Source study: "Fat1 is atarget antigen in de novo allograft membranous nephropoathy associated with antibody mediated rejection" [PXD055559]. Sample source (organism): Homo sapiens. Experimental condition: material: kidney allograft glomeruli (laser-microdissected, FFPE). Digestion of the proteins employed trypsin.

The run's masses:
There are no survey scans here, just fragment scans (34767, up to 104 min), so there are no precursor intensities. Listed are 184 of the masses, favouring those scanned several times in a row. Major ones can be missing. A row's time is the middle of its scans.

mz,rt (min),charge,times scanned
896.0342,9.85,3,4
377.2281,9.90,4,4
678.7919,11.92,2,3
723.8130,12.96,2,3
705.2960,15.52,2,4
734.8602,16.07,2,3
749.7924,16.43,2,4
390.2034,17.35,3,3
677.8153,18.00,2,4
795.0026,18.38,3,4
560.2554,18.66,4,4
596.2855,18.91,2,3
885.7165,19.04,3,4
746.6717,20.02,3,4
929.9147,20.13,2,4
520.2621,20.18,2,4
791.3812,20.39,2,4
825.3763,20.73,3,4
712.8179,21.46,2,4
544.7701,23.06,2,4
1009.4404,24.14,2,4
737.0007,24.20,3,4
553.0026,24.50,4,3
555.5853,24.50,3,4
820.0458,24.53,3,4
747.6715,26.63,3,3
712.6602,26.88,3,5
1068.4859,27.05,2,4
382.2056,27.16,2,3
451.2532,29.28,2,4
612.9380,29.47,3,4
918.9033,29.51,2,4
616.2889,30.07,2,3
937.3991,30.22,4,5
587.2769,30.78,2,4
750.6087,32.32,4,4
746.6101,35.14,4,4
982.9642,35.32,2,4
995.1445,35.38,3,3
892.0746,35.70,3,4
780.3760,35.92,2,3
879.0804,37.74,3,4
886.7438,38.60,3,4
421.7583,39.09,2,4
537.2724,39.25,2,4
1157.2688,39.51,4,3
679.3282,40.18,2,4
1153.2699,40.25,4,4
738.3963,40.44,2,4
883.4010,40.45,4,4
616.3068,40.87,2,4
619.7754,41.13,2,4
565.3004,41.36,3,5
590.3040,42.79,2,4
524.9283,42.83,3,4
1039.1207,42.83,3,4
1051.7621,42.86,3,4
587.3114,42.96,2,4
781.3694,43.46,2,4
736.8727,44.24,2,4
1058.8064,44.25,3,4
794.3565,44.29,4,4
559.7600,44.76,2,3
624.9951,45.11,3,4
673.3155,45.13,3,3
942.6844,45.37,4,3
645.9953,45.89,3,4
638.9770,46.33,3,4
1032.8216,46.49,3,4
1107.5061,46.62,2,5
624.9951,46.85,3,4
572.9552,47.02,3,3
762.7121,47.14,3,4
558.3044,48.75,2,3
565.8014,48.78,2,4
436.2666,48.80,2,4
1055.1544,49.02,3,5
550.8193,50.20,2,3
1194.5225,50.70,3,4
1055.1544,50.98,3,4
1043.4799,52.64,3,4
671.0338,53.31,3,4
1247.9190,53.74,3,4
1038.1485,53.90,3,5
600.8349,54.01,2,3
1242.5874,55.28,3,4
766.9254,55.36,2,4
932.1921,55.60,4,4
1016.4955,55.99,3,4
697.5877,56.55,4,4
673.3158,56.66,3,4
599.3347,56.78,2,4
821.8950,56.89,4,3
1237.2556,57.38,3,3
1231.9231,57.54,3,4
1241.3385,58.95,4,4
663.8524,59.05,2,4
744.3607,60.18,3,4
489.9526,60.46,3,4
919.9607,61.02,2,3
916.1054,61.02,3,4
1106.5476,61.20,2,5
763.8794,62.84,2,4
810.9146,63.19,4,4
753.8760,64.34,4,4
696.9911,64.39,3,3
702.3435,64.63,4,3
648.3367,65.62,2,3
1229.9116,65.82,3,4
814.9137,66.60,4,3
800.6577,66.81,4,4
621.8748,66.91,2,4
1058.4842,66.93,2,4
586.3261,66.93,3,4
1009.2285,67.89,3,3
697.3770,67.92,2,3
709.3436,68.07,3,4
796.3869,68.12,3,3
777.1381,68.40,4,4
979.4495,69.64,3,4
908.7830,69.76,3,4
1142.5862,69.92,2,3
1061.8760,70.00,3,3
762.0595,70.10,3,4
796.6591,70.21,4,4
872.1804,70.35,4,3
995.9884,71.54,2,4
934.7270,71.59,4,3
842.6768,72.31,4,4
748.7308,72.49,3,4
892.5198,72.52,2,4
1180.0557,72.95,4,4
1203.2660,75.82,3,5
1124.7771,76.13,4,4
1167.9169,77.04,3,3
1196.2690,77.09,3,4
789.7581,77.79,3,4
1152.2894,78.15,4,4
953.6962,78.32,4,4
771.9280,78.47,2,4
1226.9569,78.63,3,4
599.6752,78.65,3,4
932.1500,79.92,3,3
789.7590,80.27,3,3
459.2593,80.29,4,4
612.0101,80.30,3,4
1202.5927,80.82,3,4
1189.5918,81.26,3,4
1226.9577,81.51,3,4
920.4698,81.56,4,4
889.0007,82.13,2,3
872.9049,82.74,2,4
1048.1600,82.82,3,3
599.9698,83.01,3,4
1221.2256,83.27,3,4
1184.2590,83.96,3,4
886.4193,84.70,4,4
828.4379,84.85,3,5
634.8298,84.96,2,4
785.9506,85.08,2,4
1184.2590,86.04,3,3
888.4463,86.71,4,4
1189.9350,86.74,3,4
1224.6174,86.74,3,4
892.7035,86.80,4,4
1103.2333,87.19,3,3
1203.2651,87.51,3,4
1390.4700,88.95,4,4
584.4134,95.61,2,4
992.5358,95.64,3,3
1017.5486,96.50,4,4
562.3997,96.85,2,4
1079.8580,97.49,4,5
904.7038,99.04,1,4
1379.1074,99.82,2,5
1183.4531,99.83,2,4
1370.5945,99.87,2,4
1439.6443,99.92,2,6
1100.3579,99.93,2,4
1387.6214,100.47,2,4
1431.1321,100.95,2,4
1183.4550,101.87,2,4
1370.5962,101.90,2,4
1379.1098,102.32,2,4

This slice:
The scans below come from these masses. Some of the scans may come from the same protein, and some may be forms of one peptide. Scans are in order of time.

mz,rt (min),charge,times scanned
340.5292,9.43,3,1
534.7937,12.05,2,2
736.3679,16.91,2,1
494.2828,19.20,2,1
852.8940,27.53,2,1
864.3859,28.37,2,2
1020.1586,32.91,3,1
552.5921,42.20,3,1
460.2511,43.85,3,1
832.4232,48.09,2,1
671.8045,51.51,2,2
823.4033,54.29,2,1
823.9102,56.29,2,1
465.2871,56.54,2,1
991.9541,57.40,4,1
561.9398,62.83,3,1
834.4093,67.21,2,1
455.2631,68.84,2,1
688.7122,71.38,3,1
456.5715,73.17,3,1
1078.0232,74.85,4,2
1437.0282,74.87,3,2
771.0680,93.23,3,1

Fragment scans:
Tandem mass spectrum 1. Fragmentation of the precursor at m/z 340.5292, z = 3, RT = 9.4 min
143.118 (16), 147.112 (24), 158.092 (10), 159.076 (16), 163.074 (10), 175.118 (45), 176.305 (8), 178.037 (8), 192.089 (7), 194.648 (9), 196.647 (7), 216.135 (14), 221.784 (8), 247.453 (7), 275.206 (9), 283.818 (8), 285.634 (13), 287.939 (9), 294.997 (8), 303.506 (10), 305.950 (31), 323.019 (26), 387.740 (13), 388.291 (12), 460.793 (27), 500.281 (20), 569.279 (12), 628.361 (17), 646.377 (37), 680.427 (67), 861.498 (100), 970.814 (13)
Candidate: SASKEELKK
Estimated probability: 0.99
Lower-ranked matches: none close
Source protein: Myosin light chain kinase, smooth muscle (MYLK, Q15746)
Peak identities: 147.112: y1 | 159.076: b2 | 194.648: y3²⁺ | 275.206: y2 | 387.740: y6²⁺ | 388.291: y3 | 628.361: y5-H2O | 646.377: y5 | 861.498: y7

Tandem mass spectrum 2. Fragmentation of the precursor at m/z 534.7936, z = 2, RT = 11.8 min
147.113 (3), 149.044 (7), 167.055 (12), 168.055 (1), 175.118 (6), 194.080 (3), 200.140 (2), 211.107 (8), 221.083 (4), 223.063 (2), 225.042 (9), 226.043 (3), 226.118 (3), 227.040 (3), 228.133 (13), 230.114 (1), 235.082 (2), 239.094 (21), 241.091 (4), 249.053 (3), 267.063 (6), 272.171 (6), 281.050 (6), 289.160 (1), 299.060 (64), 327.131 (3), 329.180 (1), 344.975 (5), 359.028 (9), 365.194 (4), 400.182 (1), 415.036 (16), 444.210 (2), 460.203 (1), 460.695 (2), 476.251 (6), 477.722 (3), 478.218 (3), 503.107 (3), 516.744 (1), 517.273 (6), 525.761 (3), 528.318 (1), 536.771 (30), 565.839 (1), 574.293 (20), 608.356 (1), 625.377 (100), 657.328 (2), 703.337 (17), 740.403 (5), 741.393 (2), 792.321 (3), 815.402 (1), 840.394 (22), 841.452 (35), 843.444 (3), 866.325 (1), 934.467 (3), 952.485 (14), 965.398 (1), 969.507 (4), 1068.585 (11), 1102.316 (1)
Candidate: VQTDPQKPR
Estimated probability: 0.99
Lower-ranked matches: none close
Source protein: Nephronectin (NPNT, Q6UXI9)
Peak identities: 175.118: y1 | 200.140: a2 | 211.107: b2-NH3 | 228.133: b2 | 272.171: y2 | 329.180: b3 | 444.210: b4 | 476.251: y8-H2O²⁺ | 528.318: y4 | 625.377: y5 | 740.403: y6 | 841.452: y7 | 952.485: y8-NH3 | 969.507: y8

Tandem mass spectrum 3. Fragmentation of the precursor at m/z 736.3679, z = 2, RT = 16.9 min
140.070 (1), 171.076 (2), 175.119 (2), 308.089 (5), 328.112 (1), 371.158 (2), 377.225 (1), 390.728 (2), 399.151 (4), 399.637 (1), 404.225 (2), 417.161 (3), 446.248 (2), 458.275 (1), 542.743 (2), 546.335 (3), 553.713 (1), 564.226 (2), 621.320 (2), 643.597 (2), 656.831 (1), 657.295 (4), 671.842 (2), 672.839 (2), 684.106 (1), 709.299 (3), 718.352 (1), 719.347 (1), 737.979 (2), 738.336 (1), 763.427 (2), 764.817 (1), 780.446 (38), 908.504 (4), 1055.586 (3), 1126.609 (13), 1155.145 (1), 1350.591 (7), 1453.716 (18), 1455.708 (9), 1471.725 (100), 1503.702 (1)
Candidate: ETDAFQPHK[Methyl]QTR
Estimated probability: 0.90
Lower-ranked matches: none close
Source protein: Nidogen-1 (NID1, P14543)
Peak identities: 175.119: y1 | 328.112: b3-H2O | 390.728: y6²⁺ | 399.151: b4-H2O | 404.225: y3 | 417.161: b4 | 446.248: y7-NH3²⁺ | 546.335: y4 | 564.226: b5 | 621.320: y10²⁺ | 671.842: y11²⁺ | 763.427: y6-NH3 | 780.446: y6 | 908.504: y7 | 1055.586: y8 | 1126.609: y9 | 1471.725: precursor

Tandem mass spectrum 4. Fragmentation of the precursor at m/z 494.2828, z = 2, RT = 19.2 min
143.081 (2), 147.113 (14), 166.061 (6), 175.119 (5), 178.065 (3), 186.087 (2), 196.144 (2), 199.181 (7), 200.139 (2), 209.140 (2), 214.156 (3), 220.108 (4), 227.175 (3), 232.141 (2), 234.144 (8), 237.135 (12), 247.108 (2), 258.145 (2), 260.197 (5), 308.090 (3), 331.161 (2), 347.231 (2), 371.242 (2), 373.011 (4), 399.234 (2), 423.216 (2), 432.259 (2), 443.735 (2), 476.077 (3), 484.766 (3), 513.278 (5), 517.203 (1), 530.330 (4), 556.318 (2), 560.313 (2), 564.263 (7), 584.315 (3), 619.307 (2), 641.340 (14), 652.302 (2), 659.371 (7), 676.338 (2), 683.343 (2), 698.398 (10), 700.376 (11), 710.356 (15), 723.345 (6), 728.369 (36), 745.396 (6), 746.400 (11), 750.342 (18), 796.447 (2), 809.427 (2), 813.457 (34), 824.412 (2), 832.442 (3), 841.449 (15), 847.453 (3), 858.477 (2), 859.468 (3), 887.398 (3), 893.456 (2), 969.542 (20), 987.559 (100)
Candidate: RLENAGSLK
Estimated probability: 0.99
Lower-ranked matches: none close
Source protein: Myosin light chain kinase, smooth muscle (MYLK, Q15746)
Peak identities: 147.113: y1 | 258.145: int. GSL | 260.197: y2 | 347.231: y3 | 371.242: a3 | 399.234: b3 | 513.278: b4 | 556.318: a5 | 584.315: b5 | 641.340: b6 | 700.376: a7 | 710.356: b7-H2O | 728.369: b7 | 813.457: a8 | 841.449: b8 | 987.559: precursor
Apparently also in the isolation window: AATSEGVQVK (2+), giving 143.081: b2 | 331.161: b4 | 530.330: y5 | 659.371: y6 | 746.400: y7 | 847.453: y8

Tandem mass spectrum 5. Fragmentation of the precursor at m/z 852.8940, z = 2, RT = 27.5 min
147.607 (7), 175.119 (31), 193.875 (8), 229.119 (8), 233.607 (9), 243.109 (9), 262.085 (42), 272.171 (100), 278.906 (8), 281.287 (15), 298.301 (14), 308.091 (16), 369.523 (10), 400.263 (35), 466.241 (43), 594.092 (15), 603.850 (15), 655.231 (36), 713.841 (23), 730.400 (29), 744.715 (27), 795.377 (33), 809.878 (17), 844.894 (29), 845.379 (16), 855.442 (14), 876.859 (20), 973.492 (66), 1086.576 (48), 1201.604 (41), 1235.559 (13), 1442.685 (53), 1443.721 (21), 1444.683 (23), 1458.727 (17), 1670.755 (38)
Candidate: TC[Carbamidomethyl]NQDLNEC[Carbamidomethyl]GLKPR
Estimated probability: 0.99
Lower-ranked matches: none close
Source protein: Nephronectin (NPNT, Q6UXI9)
Peak identities: 175.119: y1 | 229.119: int. DL | 243.109: int. NQ | 262.085: b2 | 272.171: y2 | 400.263: y3 | 713.841: y12-NH3²⁺ | 730.400: y6 | 973.492: y8 | 1086.576: y9 | 1201.604: y10 | 1443.721: y12

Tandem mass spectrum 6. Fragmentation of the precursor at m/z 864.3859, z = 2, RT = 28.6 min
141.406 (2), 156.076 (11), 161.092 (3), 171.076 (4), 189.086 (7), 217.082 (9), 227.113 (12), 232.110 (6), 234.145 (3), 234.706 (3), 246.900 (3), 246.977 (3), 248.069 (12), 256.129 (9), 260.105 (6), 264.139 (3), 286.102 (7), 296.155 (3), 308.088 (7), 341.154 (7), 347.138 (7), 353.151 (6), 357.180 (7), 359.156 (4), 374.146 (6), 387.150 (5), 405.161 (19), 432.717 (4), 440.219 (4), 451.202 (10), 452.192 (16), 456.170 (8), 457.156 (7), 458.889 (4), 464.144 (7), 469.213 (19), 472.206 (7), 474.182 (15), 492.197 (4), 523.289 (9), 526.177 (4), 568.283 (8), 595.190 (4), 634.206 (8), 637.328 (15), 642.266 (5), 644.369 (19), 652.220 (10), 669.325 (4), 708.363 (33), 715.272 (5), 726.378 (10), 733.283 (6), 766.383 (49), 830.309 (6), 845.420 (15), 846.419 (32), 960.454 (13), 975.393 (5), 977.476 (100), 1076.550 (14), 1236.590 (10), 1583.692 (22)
Candidate: STDTSC[Carbamidomethyl]VNPPTVQNAH
Estimated probability: 0.98
Lower-ranked matches: none close
Source protein: Complement factor H-related protein 1 (CFHR1, Q03591)
Peak identities: 156.076: y1 | 161.092: a2 | 171.076: b2-H2O | 189.086: b2 | 217.082: int. TD | 227.113: y2 | 232.110: int. C[Carbamidomethyl]V-CO | 248.069: int. SC[Carbamidomethyl] | 260.105: int. C[Carbamidomethyl]V | 286.102: b3-H2O | 341.154: y3 | 347.138: int. SC[Carbamidomethyl]V | 374.146: int. C[Carbamidomethyl]VN | 387.150: b4-H2O | 405.161: b4 | 451.202: y4-H2O | 452.192: y4-NH3 | 464.144: int. DTSC[Carbamidomethyl] | 469.213: y4 | 474.182: b5-H2O | 492.197: b5 | 523.289: int. PPTVQ | 568.283: y5 | 634.206: b6-H2O | 637.328: int. PPTVQN | 652.220: b6 | 669.325: y6 | 733.283: b7-H2O | 766.383: y7 | 845.420: y8-H2O | 846.419: y8-NH3 | 960.454: y9-NH3 | 977.476: y9 | 1076.550: y10 | 1236.590: y11

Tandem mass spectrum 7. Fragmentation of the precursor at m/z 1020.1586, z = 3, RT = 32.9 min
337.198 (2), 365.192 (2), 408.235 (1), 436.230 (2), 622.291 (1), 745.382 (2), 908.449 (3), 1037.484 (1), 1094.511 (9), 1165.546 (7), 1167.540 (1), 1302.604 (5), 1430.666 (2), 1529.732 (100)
Candidate: unassigned

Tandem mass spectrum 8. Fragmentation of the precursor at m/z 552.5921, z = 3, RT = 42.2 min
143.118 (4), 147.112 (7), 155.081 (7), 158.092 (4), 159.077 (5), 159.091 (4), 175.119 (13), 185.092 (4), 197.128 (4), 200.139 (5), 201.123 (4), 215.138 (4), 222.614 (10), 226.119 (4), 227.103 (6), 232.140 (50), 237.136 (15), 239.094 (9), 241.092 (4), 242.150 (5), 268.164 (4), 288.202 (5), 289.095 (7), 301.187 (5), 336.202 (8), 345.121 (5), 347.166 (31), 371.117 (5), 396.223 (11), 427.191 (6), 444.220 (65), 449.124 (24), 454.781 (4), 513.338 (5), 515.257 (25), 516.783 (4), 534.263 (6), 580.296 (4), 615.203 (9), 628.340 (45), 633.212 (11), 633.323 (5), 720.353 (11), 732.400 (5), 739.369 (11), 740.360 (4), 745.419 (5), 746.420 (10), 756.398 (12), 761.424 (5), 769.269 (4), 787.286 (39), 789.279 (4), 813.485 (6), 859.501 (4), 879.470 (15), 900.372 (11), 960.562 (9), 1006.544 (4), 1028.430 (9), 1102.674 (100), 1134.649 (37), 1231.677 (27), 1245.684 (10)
Candidate: C[Carbamidomethyl]QC[Carbamidomethyl]PSPGLQLAPDGR
Estimated probability: 0.99
Lower-ranked matches: none close
Source protein: Nephronectin (NPNT, Q6UXI9)
Peak identities: 155.081: int. PG | 158.092: y1-NH3 | 175.119: y1 | 185.092: int. PS | 222.614: y4²⁺ | 232.140: y2 | 242.150: int. LQ | 268.164: int. PGL | 289.095: b2 | 345.121: int. C[Carbamidomethyl]PS | 347.166: y3 | 396.223: int. PGLQ | 427.191: y4-NH3 | 444.220: y4 | 449.124: b3 | 515.257: y5 | 615.203: b5-H2O | 628.340: y6 | 633.212: b5 | 739.369: y7-NH3 | 756.398: y7 | 769.269: b7-H2O | 787.286: b7 | 900.372: b8 | 1028.430: b9

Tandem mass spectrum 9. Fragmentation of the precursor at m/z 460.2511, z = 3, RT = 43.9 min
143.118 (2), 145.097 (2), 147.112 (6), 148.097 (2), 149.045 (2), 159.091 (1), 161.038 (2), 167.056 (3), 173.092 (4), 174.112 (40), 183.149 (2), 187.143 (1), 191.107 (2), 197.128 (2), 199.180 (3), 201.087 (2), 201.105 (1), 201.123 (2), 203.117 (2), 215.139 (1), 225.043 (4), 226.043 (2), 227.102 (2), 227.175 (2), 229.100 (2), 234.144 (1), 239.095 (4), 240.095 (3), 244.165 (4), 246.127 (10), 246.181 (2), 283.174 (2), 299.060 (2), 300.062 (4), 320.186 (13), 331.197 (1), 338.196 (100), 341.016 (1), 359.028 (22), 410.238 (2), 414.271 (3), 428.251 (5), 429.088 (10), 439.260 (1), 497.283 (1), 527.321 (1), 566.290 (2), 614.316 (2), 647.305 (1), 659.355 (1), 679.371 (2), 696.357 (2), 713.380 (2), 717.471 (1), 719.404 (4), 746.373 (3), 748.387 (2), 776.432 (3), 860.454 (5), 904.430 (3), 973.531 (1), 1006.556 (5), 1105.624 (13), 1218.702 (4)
Candidate: C[Carbamidomethyl]LVEK[Methyl]GDVAFVK
Estimated probability: 0.30
Lower-ranked matches: C[Carbamidomethyl]LVEKGD[Methyl]VAFVK - 0.05
Source protein: Serotransferrin (TF, P02787), if the peptide is right
Peak identities under the best match: 147.112: y1 | 197.128: y3²⁺ | 246.127: a2 | 246.181: y2 | 439.260: y8²⁺ | 1006.556: y9 | 1105.624: y10 | 1218.702: y11

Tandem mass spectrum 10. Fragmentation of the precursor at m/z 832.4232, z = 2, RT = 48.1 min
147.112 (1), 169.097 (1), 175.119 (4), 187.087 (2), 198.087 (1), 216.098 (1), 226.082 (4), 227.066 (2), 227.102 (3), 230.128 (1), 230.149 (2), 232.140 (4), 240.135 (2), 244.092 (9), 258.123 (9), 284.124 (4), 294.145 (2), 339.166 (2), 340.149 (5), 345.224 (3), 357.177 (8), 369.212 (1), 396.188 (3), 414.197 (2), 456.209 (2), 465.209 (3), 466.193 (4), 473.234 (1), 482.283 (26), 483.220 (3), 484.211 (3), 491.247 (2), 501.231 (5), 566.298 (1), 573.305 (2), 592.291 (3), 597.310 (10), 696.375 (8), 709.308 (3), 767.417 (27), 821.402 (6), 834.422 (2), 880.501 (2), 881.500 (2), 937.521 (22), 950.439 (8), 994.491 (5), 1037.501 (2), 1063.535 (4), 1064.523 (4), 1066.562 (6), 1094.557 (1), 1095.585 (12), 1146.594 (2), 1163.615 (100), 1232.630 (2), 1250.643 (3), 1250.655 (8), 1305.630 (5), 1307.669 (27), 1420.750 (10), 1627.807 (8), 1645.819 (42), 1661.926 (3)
Candidate: QDLGSPEGIAVDHLGR
Estimated probability: 0.99
Lower-ranked matches: none close
Source protein: Nidogen-1 (NID1, P14543)
Peak identities: 175.119: y1 | 216.098: a2 | 226.082: b2-H2O | 227.066: b2-NH3 | 227.102: int. PE | 232.140: y2 | 244.092: b2 | 284.124: int. PEG | 339.166: b3-H2O | 340.149: b3-NH3 | 345.224: y3 | 357.177: b3 | 396.188: b4-H2O | 414.197: b4 | 473.234: a5 | 482.283: y4 | 483.220: b5-H2O | 501.231: b5 | 573.305: y11-H2O²⁺ | 597.310: y5 | 696.375: y6 | 709.308: b7-H2O | 767.417: y7 | 880.501: y8 | 881.500: y8+i | 937.521: y9 | 1066.562: y10 | 1146.594: y11-NH3 | 1163.615: y11 | 1232.630: y12-H2O | 1250.643: y12 | 1307.669: y13 | 1420.750: y14

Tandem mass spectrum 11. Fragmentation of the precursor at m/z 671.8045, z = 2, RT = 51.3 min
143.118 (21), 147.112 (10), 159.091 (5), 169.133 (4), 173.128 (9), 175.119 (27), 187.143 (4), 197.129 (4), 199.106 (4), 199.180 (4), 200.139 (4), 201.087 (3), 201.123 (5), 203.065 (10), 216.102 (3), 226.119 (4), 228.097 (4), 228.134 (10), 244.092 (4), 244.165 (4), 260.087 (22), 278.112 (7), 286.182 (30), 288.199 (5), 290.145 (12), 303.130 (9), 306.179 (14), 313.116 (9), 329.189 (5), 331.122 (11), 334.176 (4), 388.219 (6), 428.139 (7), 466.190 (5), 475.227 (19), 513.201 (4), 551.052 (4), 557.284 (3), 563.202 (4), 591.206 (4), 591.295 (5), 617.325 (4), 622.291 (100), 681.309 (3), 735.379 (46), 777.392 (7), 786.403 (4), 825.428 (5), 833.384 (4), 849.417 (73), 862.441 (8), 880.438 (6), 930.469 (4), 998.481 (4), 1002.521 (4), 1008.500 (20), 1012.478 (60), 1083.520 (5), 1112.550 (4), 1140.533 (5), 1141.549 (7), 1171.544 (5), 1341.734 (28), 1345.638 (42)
Candidate: SN[Deamidated]GAYNIFANDR
Estimated probability: 0.98
Lower-ranked matches: none close
Source protein: Nidogen-1 (NID1, P14543)
Peak identities: 175.119: y1 | 200.139: int. NI-CO | 203.065: b2 | 228.134: int. NI | 244.092: int. N[Deamidated]GA | 260.087: b3 | 278.112: int. YN | 290.145: y2 | 303.130: a4 | 313.116: b4-H2O | 331.122: b4 | 475.227: y4 | 591.206: b6-NH3 | 622.291: y5 | 735.379: y6 | 849.417: y7 | 1012.478: y8 | 1083.520: y9 | 1140.533: y10

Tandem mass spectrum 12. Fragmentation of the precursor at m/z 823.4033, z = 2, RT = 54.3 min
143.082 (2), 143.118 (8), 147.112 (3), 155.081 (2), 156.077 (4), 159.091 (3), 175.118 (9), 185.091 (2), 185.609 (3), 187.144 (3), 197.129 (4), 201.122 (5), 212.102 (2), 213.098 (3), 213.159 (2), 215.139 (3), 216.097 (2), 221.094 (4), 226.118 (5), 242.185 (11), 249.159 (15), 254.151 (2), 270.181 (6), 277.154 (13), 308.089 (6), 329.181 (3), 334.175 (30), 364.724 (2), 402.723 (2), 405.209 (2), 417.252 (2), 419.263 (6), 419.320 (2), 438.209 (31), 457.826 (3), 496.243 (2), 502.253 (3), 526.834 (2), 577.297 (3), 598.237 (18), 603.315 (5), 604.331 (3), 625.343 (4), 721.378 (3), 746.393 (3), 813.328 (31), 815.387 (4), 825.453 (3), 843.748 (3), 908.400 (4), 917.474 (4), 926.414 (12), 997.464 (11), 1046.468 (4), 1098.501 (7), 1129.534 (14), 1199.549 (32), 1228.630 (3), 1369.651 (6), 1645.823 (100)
Candidate: LYGITTALSQC[Carbamidomethyl]PQGH
Estimated probability: 0.99
Lower-ranked matches: none close
Source protein: Nidogen-1 (NID1, P14543)
Peak identities: 156.077: y1 | 187.144: int. IT-CO | 197.129: int. IT-H2O | 201.122: int. LS | 213.098: y2 | 215.139: int. IT | 216.097: int. SQ | 221.094: int. YG | 226.118: int. PQ | 249.159: a2 | 277.154: b2 | 329.181: int. LSQ | 334.175: b3 | 438.209: y4 | 598.237: y5 | 813.328: y7 | 908.400: y8-H2O | 926.414: y8 | 997.464: y9 | 1098.501: y10 | 1199.549: y11 | 1369.651: y13

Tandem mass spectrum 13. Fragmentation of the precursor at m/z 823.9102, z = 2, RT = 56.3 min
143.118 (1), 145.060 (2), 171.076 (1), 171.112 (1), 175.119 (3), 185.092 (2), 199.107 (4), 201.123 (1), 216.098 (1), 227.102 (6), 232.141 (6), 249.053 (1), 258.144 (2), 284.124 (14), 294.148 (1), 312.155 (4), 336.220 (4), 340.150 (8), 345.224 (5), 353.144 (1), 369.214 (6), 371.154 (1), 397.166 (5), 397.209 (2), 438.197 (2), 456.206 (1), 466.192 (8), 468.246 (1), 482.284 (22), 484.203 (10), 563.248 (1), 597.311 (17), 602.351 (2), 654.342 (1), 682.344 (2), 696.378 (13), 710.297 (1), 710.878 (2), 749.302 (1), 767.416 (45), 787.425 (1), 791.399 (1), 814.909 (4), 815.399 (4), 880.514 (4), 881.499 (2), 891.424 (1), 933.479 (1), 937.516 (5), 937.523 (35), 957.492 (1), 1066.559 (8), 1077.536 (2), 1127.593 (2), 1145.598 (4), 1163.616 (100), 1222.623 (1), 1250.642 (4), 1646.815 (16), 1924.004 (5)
Against scan 10, the neutral mass is about 17.03 Da lighter. Recurring here: scan 10's y4, y5, y6, y7, y9, y10, y11 and y12. Shifted by that mass: that scan's b3 to 340.150, b4 to 397.166, b5 to 484.203.
Candidate: [Gln->pyro-Glu]-QDLGSPEGIAVDHLGR
Estimated probability: 0.99
Lower-ranked matches: none close
Source protein: Nidogen-1 (NID1, P14543)
Peak identities: 143.118: int. LG-CO | 145.060: int. GS | 171.112: int. LG | 175.119: y1 | 185.092: int. SP | 199.107: int. PE-CO | 227.102: int. PE | 232.141: y2 | 258.144: int. LGS | 284.124: int. PEG | 312.155: a3 | 340.150: b3 | 345.224: y3 | 371.154: int. GSPE | 397.166: b4 | 397.209: int. PEGI | 456.206: a5 | 466.192: b5-H2O | 468.246: int. PEGIA | 482.284: y4 | 484.203: b5 | 563.248: b6-H2O | 597.311: y5 | 654.342: y13²⁺ | 696.378: y6 | 710.297: b7 | 710.878: y14²⁺ | 749.302: b8-H2O | 767.416: y7 | 814.909: precursor-H2O²⁺ | 815.399: precursor-NH3²⁺ | 937.523: y9 | 1066.559: y10 | 1145.598: y11-H2O | 1163.616: y11 | 1250.642: y12 | 1646.815: precursor

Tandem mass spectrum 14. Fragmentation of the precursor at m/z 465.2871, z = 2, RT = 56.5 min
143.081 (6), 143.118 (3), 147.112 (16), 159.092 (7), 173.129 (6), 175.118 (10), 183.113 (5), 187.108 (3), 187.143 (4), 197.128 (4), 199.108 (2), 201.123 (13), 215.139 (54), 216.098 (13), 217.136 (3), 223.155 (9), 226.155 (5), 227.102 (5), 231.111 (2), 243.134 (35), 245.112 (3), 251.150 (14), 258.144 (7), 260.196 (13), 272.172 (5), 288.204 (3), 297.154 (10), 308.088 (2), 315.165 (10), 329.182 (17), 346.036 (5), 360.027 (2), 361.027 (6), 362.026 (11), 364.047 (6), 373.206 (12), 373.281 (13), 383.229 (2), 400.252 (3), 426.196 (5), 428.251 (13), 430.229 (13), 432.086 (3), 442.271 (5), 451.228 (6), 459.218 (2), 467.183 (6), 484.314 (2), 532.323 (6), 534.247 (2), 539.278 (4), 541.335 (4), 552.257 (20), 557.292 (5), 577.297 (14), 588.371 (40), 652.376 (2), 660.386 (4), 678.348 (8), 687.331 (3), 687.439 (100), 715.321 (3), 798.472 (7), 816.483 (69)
Candidate: IEVSQLLK
Estimated probability: 0.90
Lower-ranked matches: LEVSQILK - 0.10
Source protein: Leukocyte surface antigen CD47 (CD47, Q08722) (or a close relative)
Peak identities under the best match: 147.112: y1 | 187.108: int. VS | 215.139: a2 | 216.098: int. SQ | 243.134: b2 | 260.196: y2 | 297.154: int. VSQ-H2O | 315.165: int. VSQ | 329.182: int. SQL | 373.281: y3 | 428.251: int. VSQL | 484.314: y4-NH3 | 539.278: b5-H2O | 557.292: b5 | 588.371: y5 | 687.439: y6 | 798.472: y7-H2O | 816.483: y7

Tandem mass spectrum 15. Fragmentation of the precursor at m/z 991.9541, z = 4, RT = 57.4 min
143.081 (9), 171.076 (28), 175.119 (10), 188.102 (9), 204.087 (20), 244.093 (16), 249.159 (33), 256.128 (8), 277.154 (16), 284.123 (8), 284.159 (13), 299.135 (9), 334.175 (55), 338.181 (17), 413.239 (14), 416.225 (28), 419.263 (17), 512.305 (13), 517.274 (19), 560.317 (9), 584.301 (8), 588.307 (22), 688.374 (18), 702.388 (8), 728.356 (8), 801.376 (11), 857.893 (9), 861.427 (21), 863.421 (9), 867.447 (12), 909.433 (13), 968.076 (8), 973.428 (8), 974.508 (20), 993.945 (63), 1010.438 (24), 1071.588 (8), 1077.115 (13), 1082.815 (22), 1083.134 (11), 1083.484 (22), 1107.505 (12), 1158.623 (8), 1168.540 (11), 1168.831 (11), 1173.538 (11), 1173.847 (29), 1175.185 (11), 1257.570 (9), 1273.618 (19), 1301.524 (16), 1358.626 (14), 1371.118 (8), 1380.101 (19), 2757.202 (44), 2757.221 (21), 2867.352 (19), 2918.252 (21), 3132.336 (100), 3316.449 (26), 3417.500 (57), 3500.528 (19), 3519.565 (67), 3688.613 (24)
Relative to scan 12, this peptide measures about 2319.00 Da heavier. Shared peaks include scan 12's b2 and b3. Moved by the same mass: that scan's y4 to 2757.202 (y25 here), y7 to 3132.336 (y28 here), y9 to 3316.449 (y30 here), y10 to 3417.500 (y31 here), y13 to 3688.613 (y34 here).
Candidate: LYGITTALSQC[Carbamidomethyl]PQGHNYC[Carbamidomethyl]SVNNGGC[Carbamidomethyl]THLC[Carbamidomethyl]LATPGSR
Estimated probability: 0.90
Lower-ranked matches: none close
Source protein: Nidogen-1 (NID1, P14543)
Peak identities: 175.119: y1 | 249.159: a2 | 256.128: int. TPG | 277.154: b2 | 334.175: b3 | 416.225: y4 | 517.274: y5 | 588.307: y6 | 702.388: b7-H2O | 857.893: y16²⁺ | 861.427: y8 | 974.508: y9 | 2757.202: y25 | 3132.336: y28 | 3316.449: y30 | 3417.500: y31 | 3500.528: y32-H2O | 3688.613: y34

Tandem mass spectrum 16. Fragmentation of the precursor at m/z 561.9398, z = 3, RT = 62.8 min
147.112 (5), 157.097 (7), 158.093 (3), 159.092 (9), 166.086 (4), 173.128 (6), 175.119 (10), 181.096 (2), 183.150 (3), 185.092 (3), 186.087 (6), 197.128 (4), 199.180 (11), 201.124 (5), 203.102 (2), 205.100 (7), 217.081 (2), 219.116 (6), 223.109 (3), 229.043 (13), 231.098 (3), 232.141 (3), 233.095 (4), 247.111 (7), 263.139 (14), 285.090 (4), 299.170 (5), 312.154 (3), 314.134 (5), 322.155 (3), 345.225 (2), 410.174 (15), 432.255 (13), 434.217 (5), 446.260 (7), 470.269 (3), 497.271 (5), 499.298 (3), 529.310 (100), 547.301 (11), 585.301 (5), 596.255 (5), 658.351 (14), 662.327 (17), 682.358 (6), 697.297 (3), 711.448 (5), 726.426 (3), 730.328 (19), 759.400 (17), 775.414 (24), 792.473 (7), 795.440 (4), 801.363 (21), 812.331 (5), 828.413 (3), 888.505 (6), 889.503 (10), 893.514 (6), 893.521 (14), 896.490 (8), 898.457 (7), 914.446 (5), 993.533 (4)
Candidate: M[Oxidation]VYWTDITEPSIGR
Estimated probability: 0.99
Lower-ranked matches: none close
Source protein: Nidogen-1 (NID1, P14543)
Peak identities: 158.093: y1-NH3 | 159.092: immonium W | 175.119: y1 | 219.116: a2 | 232.141: y2 | 247.111: b2 | 314.134: int. EPS | 345.225: y3 | 410.174: b3 | 432.255: y4 | 529.310: y5 | 596.255: b4 | 658.351: y6 | 697.297: b5 | 759.400: y7 | 812.331: b6

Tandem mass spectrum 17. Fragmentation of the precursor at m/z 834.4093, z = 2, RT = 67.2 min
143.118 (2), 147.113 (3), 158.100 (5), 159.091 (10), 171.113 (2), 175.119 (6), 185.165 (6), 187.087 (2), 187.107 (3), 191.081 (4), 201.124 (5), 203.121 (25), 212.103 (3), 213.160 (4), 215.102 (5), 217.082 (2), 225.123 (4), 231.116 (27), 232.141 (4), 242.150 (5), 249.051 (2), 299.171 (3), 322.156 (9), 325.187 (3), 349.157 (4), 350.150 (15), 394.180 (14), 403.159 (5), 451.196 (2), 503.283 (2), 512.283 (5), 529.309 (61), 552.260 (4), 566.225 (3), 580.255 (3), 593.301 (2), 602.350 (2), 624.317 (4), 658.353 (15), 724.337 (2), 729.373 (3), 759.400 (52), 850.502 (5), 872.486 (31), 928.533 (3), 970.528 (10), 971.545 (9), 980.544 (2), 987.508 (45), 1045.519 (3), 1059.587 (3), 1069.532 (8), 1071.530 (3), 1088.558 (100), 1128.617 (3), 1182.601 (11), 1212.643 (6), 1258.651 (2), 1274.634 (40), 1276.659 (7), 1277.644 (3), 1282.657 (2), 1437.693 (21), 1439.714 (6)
Compared with scan 16, this peptide measures about 15.99 Da lighter. Shared peaks include scan 16's y1, y2, y5, y6 and y7. Moved by the same mass: that scan's b2 to 231.116, b3 to 394.180, b4 to 580.255.
Candidate: MVYWTDITEPSIGR
Estimated probability: 0.99
Lower-ranked matches: none close
Source protein: Nidogen-1 (NID1, P14543)
Peak identities: 143.118: int. IG-CO | 159.091: immonium W | 171.113: int. IG | 175.119: y1 | 201.124: int. SI | 203.121: a2 | 217.082: int. TD | 231.116: b2 | 232.141: y2 | 322.156: int. YW-CO | 350.150: int. YW | 394.180: b3 | 403.159: int. WTD | 451.196: int. YWT | 512.283: y5-NH3 | 529.309: y5 | 552.260: a4 | 566.225: int. YWTD | 580.255: b4 | 658.353: y6 | 759.400: y7 | 872.486: y8 | 987.508: y9 | 1071.530: y10-NH3 | 1088.558: y10 | 1274.634: y11 | 1437.693: y12

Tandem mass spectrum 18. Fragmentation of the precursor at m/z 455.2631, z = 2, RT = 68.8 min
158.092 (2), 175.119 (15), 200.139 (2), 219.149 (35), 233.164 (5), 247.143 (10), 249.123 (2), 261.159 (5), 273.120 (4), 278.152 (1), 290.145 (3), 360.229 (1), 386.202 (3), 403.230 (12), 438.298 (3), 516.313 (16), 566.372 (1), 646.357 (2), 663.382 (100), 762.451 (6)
Candidate: FVFLLDR
Estimated probability: 0.99
Lower-ranked matches: none close
Source protein: Protein flightless-1 homolog (FLII, Q13045)
Peak identities: 158.092: y1-NH3 | 175.119: y1 | 219.149: a2 | 233.164: int. FL-CO | 247.143: b2 | 261.159: int. FL | 273.120: y2-NH3 | 290.145: y2 | 360.229: int. VFL | 386.202: y3-NH3 | 403.230: y3 | 516.313: y4 | 646.357: y5-NH3 | 663.382: y5 | 762.451: y6

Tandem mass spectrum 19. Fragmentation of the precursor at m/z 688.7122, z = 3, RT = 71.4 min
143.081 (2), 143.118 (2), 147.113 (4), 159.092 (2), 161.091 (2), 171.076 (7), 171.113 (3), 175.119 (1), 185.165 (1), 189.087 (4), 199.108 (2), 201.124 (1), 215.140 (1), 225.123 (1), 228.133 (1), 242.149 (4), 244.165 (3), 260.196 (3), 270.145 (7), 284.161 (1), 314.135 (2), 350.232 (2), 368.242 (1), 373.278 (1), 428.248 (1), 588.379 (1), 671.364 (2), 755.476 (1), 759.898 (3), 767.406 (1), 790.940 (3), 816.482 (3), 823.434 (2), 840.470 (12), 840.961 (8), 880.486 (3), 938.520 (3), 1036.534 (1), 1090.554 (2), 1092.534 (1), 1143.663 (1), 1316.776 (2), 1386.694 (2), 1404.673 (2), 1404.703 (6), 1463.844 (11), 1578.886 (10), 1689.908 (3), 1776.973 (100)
Against scan 14, the neutral mass is about 1134.56 Da heavier. Shared peaks include scan 14's y1, y2, y3 and y7.
Candidate: STVPTDFSSAK[Methyl]IEVSQLLK
Estimated probability: 0.80
Lower-ranked matches: none close
Source protein: Leukocyte surface antigen CD47 (CD47, Q08722), if the peptide is right
Peak identities: 147.113: y1 | 161.091: a2 | 171.076: b2-H2O | 171.113: int. PT-CO | 189.087: b2 | 199.108: int. PT | 201.124: int. TV | 242.149: int. QL | 260.196: y2 | 270.145: b3-H2O | 314.135: int. PTD | 373.278: y3 | 428.248: int. VSQL | 816.482: y7 | 840.470: y15²⁺ | 938.520: y17²⁺ | 1316.776: y12 | 1463.844: y13 | 1776.973: y16

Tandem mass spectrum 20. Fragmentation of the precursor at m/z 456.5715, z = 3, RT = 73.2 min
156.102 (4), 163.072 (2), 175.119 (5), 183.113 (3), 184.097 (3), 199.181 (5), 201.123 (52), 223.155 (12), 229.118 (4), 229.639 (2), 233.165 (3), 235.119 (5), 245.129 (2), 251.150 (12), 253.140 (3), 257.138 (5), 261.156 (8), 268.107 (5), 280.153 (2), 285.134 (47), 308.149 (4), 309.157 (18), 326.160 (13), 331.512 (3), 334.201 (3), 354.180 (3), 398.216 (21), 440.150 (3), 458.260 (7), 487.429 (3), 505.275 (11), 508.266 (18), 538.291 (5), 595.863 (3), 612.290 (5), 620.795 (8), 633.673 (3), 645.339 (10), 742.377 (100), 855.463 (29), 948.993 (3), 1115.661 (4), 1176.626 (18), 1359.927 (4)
Candidate: VTKEQYNMLGGK
Estimated probability: 0.90
Lower-ranked matches: none close
Source protein: Desmoglein-1 (DSG1, Q02413), a common contaminant
Peak identities: 183.113: b2-H2O | 201.123: b2 | 229.639: b4²⁺ | 253.140: y5²⁺ | 261.156: y3 | 458.260: b4 | 505.275: y5

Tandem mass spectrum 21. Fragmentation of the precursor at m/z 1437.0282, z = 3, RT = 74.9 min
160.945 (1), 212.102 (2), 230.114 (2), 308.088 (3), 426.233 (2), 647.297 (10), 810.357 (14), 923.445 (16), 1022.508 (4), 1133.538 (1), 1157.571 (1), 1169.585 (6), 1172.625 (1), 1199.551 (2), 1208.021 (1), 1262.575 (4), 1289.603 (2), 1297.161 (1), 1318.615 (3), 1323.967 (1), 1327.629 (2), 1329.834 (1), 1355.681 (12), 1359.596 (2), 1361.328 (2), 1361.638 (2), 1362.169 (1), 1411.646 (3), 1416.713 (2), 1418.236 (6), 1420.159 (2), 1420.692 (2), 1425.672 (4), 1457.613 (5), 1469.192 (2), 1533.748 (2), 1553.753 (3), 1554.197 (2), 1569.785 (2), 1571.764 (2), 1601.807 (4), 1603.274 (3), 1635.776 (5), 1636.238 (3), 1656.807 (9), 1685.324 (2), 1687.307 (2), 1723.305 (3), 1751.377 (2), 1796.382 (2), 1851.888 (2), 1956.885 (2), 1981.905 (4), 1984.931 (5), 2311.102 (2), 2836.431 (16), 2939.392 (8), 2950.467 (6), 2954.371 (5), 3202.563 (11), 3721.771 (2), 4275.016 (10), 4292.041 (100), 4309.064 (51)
Candidate: QTITFQEC[Carbamidomethyl]VHDDSRPALPSTQQLSVDSVFVLYNQEEK
Estimated probability: 0.90
Lower-ranked matches: none close
Source protein: Nidogen-1 (NID1, P14543)
Peak identities: 212.102: b2-H2O | 230.114: b2 | 426.233: b4-H2O | 647.297: y5 | 810.357: y6 | 923.445: y7 | 1022.508: y8 | 1133.538: b20-H2O²⁺ | 1169.585: y9 | 1318.615: b23-NH3²⁺ | 1355.681: y11 | 1359.596: b11 | 1361.638: b24-H2O²⁺ | 1411.646: b25-NH3²⁺ | 1418.236: y25²⁺ | 1457.613: b12-NH3 | 1469.192: b26-NH3²⁺ | 1569.785: y13 | 1601.807: y28²⁺ | 1635.776: b29-NH3²⁺ | 1656.807: y14 | 1685.324: b30-NH3²⁺ | 1981.905: b17-NH3 | 2311.102: y20 | 2950.467: y26 | 2954.371: b26 | 3202.563: y28 | 4309.064: precursor

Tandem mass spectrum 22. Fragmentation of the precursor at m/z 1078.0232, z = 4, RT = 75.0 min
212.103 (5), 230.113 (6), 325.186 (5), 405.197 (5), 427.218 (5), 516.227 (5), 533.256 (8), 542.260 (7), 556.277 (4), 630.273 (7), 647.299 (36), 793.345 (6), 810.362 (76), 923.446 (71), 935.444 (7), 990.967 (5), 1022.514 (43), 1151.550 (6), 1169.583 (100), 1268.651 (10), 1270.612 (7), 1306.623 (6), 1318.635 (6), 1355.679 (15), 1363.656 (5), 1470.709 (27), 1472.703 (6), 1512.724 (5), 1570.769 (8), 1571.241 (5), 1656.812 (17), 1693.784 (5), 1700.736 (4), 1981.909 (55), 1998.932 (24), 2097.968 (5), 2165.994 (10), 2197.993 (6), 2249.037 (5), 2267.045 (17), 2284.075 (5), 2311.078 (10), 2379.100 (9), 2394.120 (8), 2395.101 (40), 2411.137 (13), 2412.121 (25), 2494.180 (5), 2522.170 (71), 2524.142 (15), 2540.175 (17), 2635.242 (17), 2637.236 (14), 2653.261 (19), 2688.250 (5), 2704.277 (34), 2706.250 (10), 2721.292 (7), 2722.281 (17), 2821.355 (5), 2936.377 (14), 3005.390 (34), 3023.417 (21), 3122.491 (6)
Same neutral mass as scan 21, at another charge and at about the same time. The peaks in common include scan 21's b2, y5, y6, y7, y8, y9, y11 and y14.
Candidate: QTITFQEC[Carbamidomethyl]VHDDSRPALPSTQQLSVDSVFVLYNQEEK
Estimated probability: 0.90
Lower-ranked matches: none close
Source protein: Nidogen-1 (NID1, P14543)
Peak identities: 212.103: b2-H2O | 230.113: b2 | 325.186: b3-H2O | 405.197: y3 | 427.218: b4-NH3 | 516.227: y4-NH3 | 533.256: y4 | 542.260: int. PSTQQ | 630.273: y5-NH3 | 647.299: y5 | 810.362: y6 | 923.446: y7 | 990.967: b17-H2O²⁺ | 1022.514: y8 | 1169.583: y9 | 1268.651: y10 | 1318.635: b23-NH3²⁺ | 1355.679: y11 | 1470.709: y12 | 1656.812: y14 | 1700.736: b14-NH3 | 1981.909: b17-NH3 | 1998.932: b17 | 2165.994: b19-NH3 | 2267.045: b20-NH3 | 2284.075: b20 | 2394.120: b21-H2O | 2395.101: b21-NH3 | 2412.121: b21 | 2522.170: b22-H2O | 2540.175: b22 | 2635.242: b23-H2O | 2653.261: b23 | 2722.281: b24-H2O | 2821.355: b25-H2O | 2936.377: b26-H2O | 3023.417: b27-H2O | 3122.491: b28-H2O

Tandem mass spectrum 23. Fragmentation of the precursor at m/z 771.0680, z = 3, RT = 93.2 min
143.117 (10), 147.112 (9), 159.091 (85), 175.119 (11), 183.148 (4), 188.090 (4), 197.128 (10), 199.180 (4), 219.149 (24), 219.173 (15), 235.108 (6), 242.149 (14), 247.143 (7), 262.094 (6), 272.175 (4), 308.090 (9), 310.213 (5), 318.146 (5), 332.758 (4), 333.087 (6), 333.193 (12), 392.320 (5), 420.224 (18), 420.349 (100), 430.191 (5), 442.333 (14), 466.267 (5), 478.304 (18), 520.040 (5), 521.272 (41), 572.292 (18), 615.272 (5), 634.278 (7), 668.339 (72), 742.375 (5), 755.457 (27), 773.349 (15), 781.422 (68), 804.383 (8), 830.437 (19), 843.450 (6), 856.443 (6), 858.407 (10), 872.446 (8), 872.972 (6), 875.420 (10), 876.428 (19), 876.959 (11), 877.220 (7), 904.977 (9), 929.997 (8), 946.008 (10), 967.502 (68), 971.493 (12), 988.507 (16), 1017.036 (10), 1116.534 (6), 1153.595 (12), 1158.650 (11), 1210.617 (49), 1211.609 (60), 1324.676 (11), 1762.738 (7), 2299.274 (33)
Candidate: VFSGNELGALLGWWLFTSWK
Estimated probability: 0.99
Lower-ranked matches: none close
Source protein: Phosphopentomutase (PGM2, Q96G03)
Peak identities: 147.112: y1 | 159.091: immonium W | 219.149: a2 | 235.108: int. FS | 242.149: int. LGA | 247.143: b2 | 333.193: y2 | 420.224: y3 | 521.272: y4 | 634.278: b6 | 668.339: y5 | 781.422: y6 | 804.383: b8 | 858.407: b9-NH3 | 875.420: b9 | 967.502: y7 | 971.493: b10-NH3 | 988.507: b10 | 1153.595: y8 | 1210.617: y9

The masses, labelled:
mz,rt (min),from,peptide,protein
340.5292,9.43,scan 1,SASKEELKK,MYLK
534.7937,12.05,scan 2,VQTDPQKPR,NPNT
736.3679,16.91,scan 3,ETDAFQPHK[Methyl]QTR,NID1
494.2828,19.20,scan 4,RLENAGSLK,MYLK
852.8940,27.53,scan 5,TC[Carbamidomethyl]NQDLNEC[Carbamidomethyl]GLKPR,NPNT
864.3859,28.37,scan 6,STDTSC[Carbamidomethyl]VNPPTVQNAH,CFHR1
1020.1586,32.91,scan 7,not assigned,-
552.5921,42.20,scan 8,C[Carbamidomethyl]QC[Carbamidomethyl]PSPGLQLAPDGR,NPNT
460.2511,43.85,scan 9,C[Carbamidomethyl]LVEK[Methyl]GDVAFVK (only a guess),"TF, if the peptide is right"
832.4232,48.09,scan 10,QDLGSPEGIAVDHLGR,NID1
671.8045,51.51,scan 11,SN[Deamidated]GAYNIFANDR,NID1
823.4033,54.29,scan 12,LYGITTALSQC[Carbamidomethyl]PQGH,NID1
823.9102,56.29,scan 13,[Gln->pyro-Glu]-QDLGSPEGIAVDHLGR,NID1
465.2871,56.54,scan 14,IEVSQLLK,CD47 (or a close relative)
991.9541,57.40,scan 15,LYGITTALSQC[Carbamidomethyl]PQGHNYC[Carbamidomethyl]SVNNGGC[Carbamidomethyl]THLC[Carbamidomethyl]LATPGSR,NID1
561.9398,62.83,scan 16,M[Oxidation]VYWTDITEPSIGR,NID1
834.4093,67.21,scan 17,MVYWTDITEPSIGR,NID1
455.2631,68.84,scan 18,FVFLLDR,FLII
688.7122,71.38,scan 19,STVPTDFSSAK[Methyl]IEVSQLLK (uncertain),"CD47, if the peptide is right"
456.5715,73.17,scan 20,VTKEQYNMLGGK,"DSG1, a contaminant"
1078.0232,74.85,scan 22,QTITFQEC[Carbamidomethyl]VHDDSRPALPSTQQLSVDSVFVLYNQEEK,NID1
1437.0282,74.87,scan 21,QTITFQEC[Carbamidomethyl]VHDDSRPALPSTQQLSVDSVFVLYNQEEK,NID1
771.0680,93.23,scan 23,VFSGNELGALLGWWLFTSWK,PGM2

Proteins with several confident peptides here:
- Scans 1 and 4: 2 peptides of Myosin light chain kinase, smooth muscle (MYLK, Q15746). These scans cover residues 1061-1069 and 1611-1619 of its 1914 residues.
- Scans 2, 5 and 8: 3 peptides of Nephronectin (NPNT, Q6UXI9). These scans cover residues 85-98, 151-165 and 374-382 of its 565 residues.
- Scans 3, 10, 11, 12, 13, 15, 16, 17, 21 and 22: 7 peptides of Nidogen-1 (NID1, P14543). These scans cover residues 232-243, 611-647, 991-1004, 1018-1033 and 1183-1230 of its 1247 residues.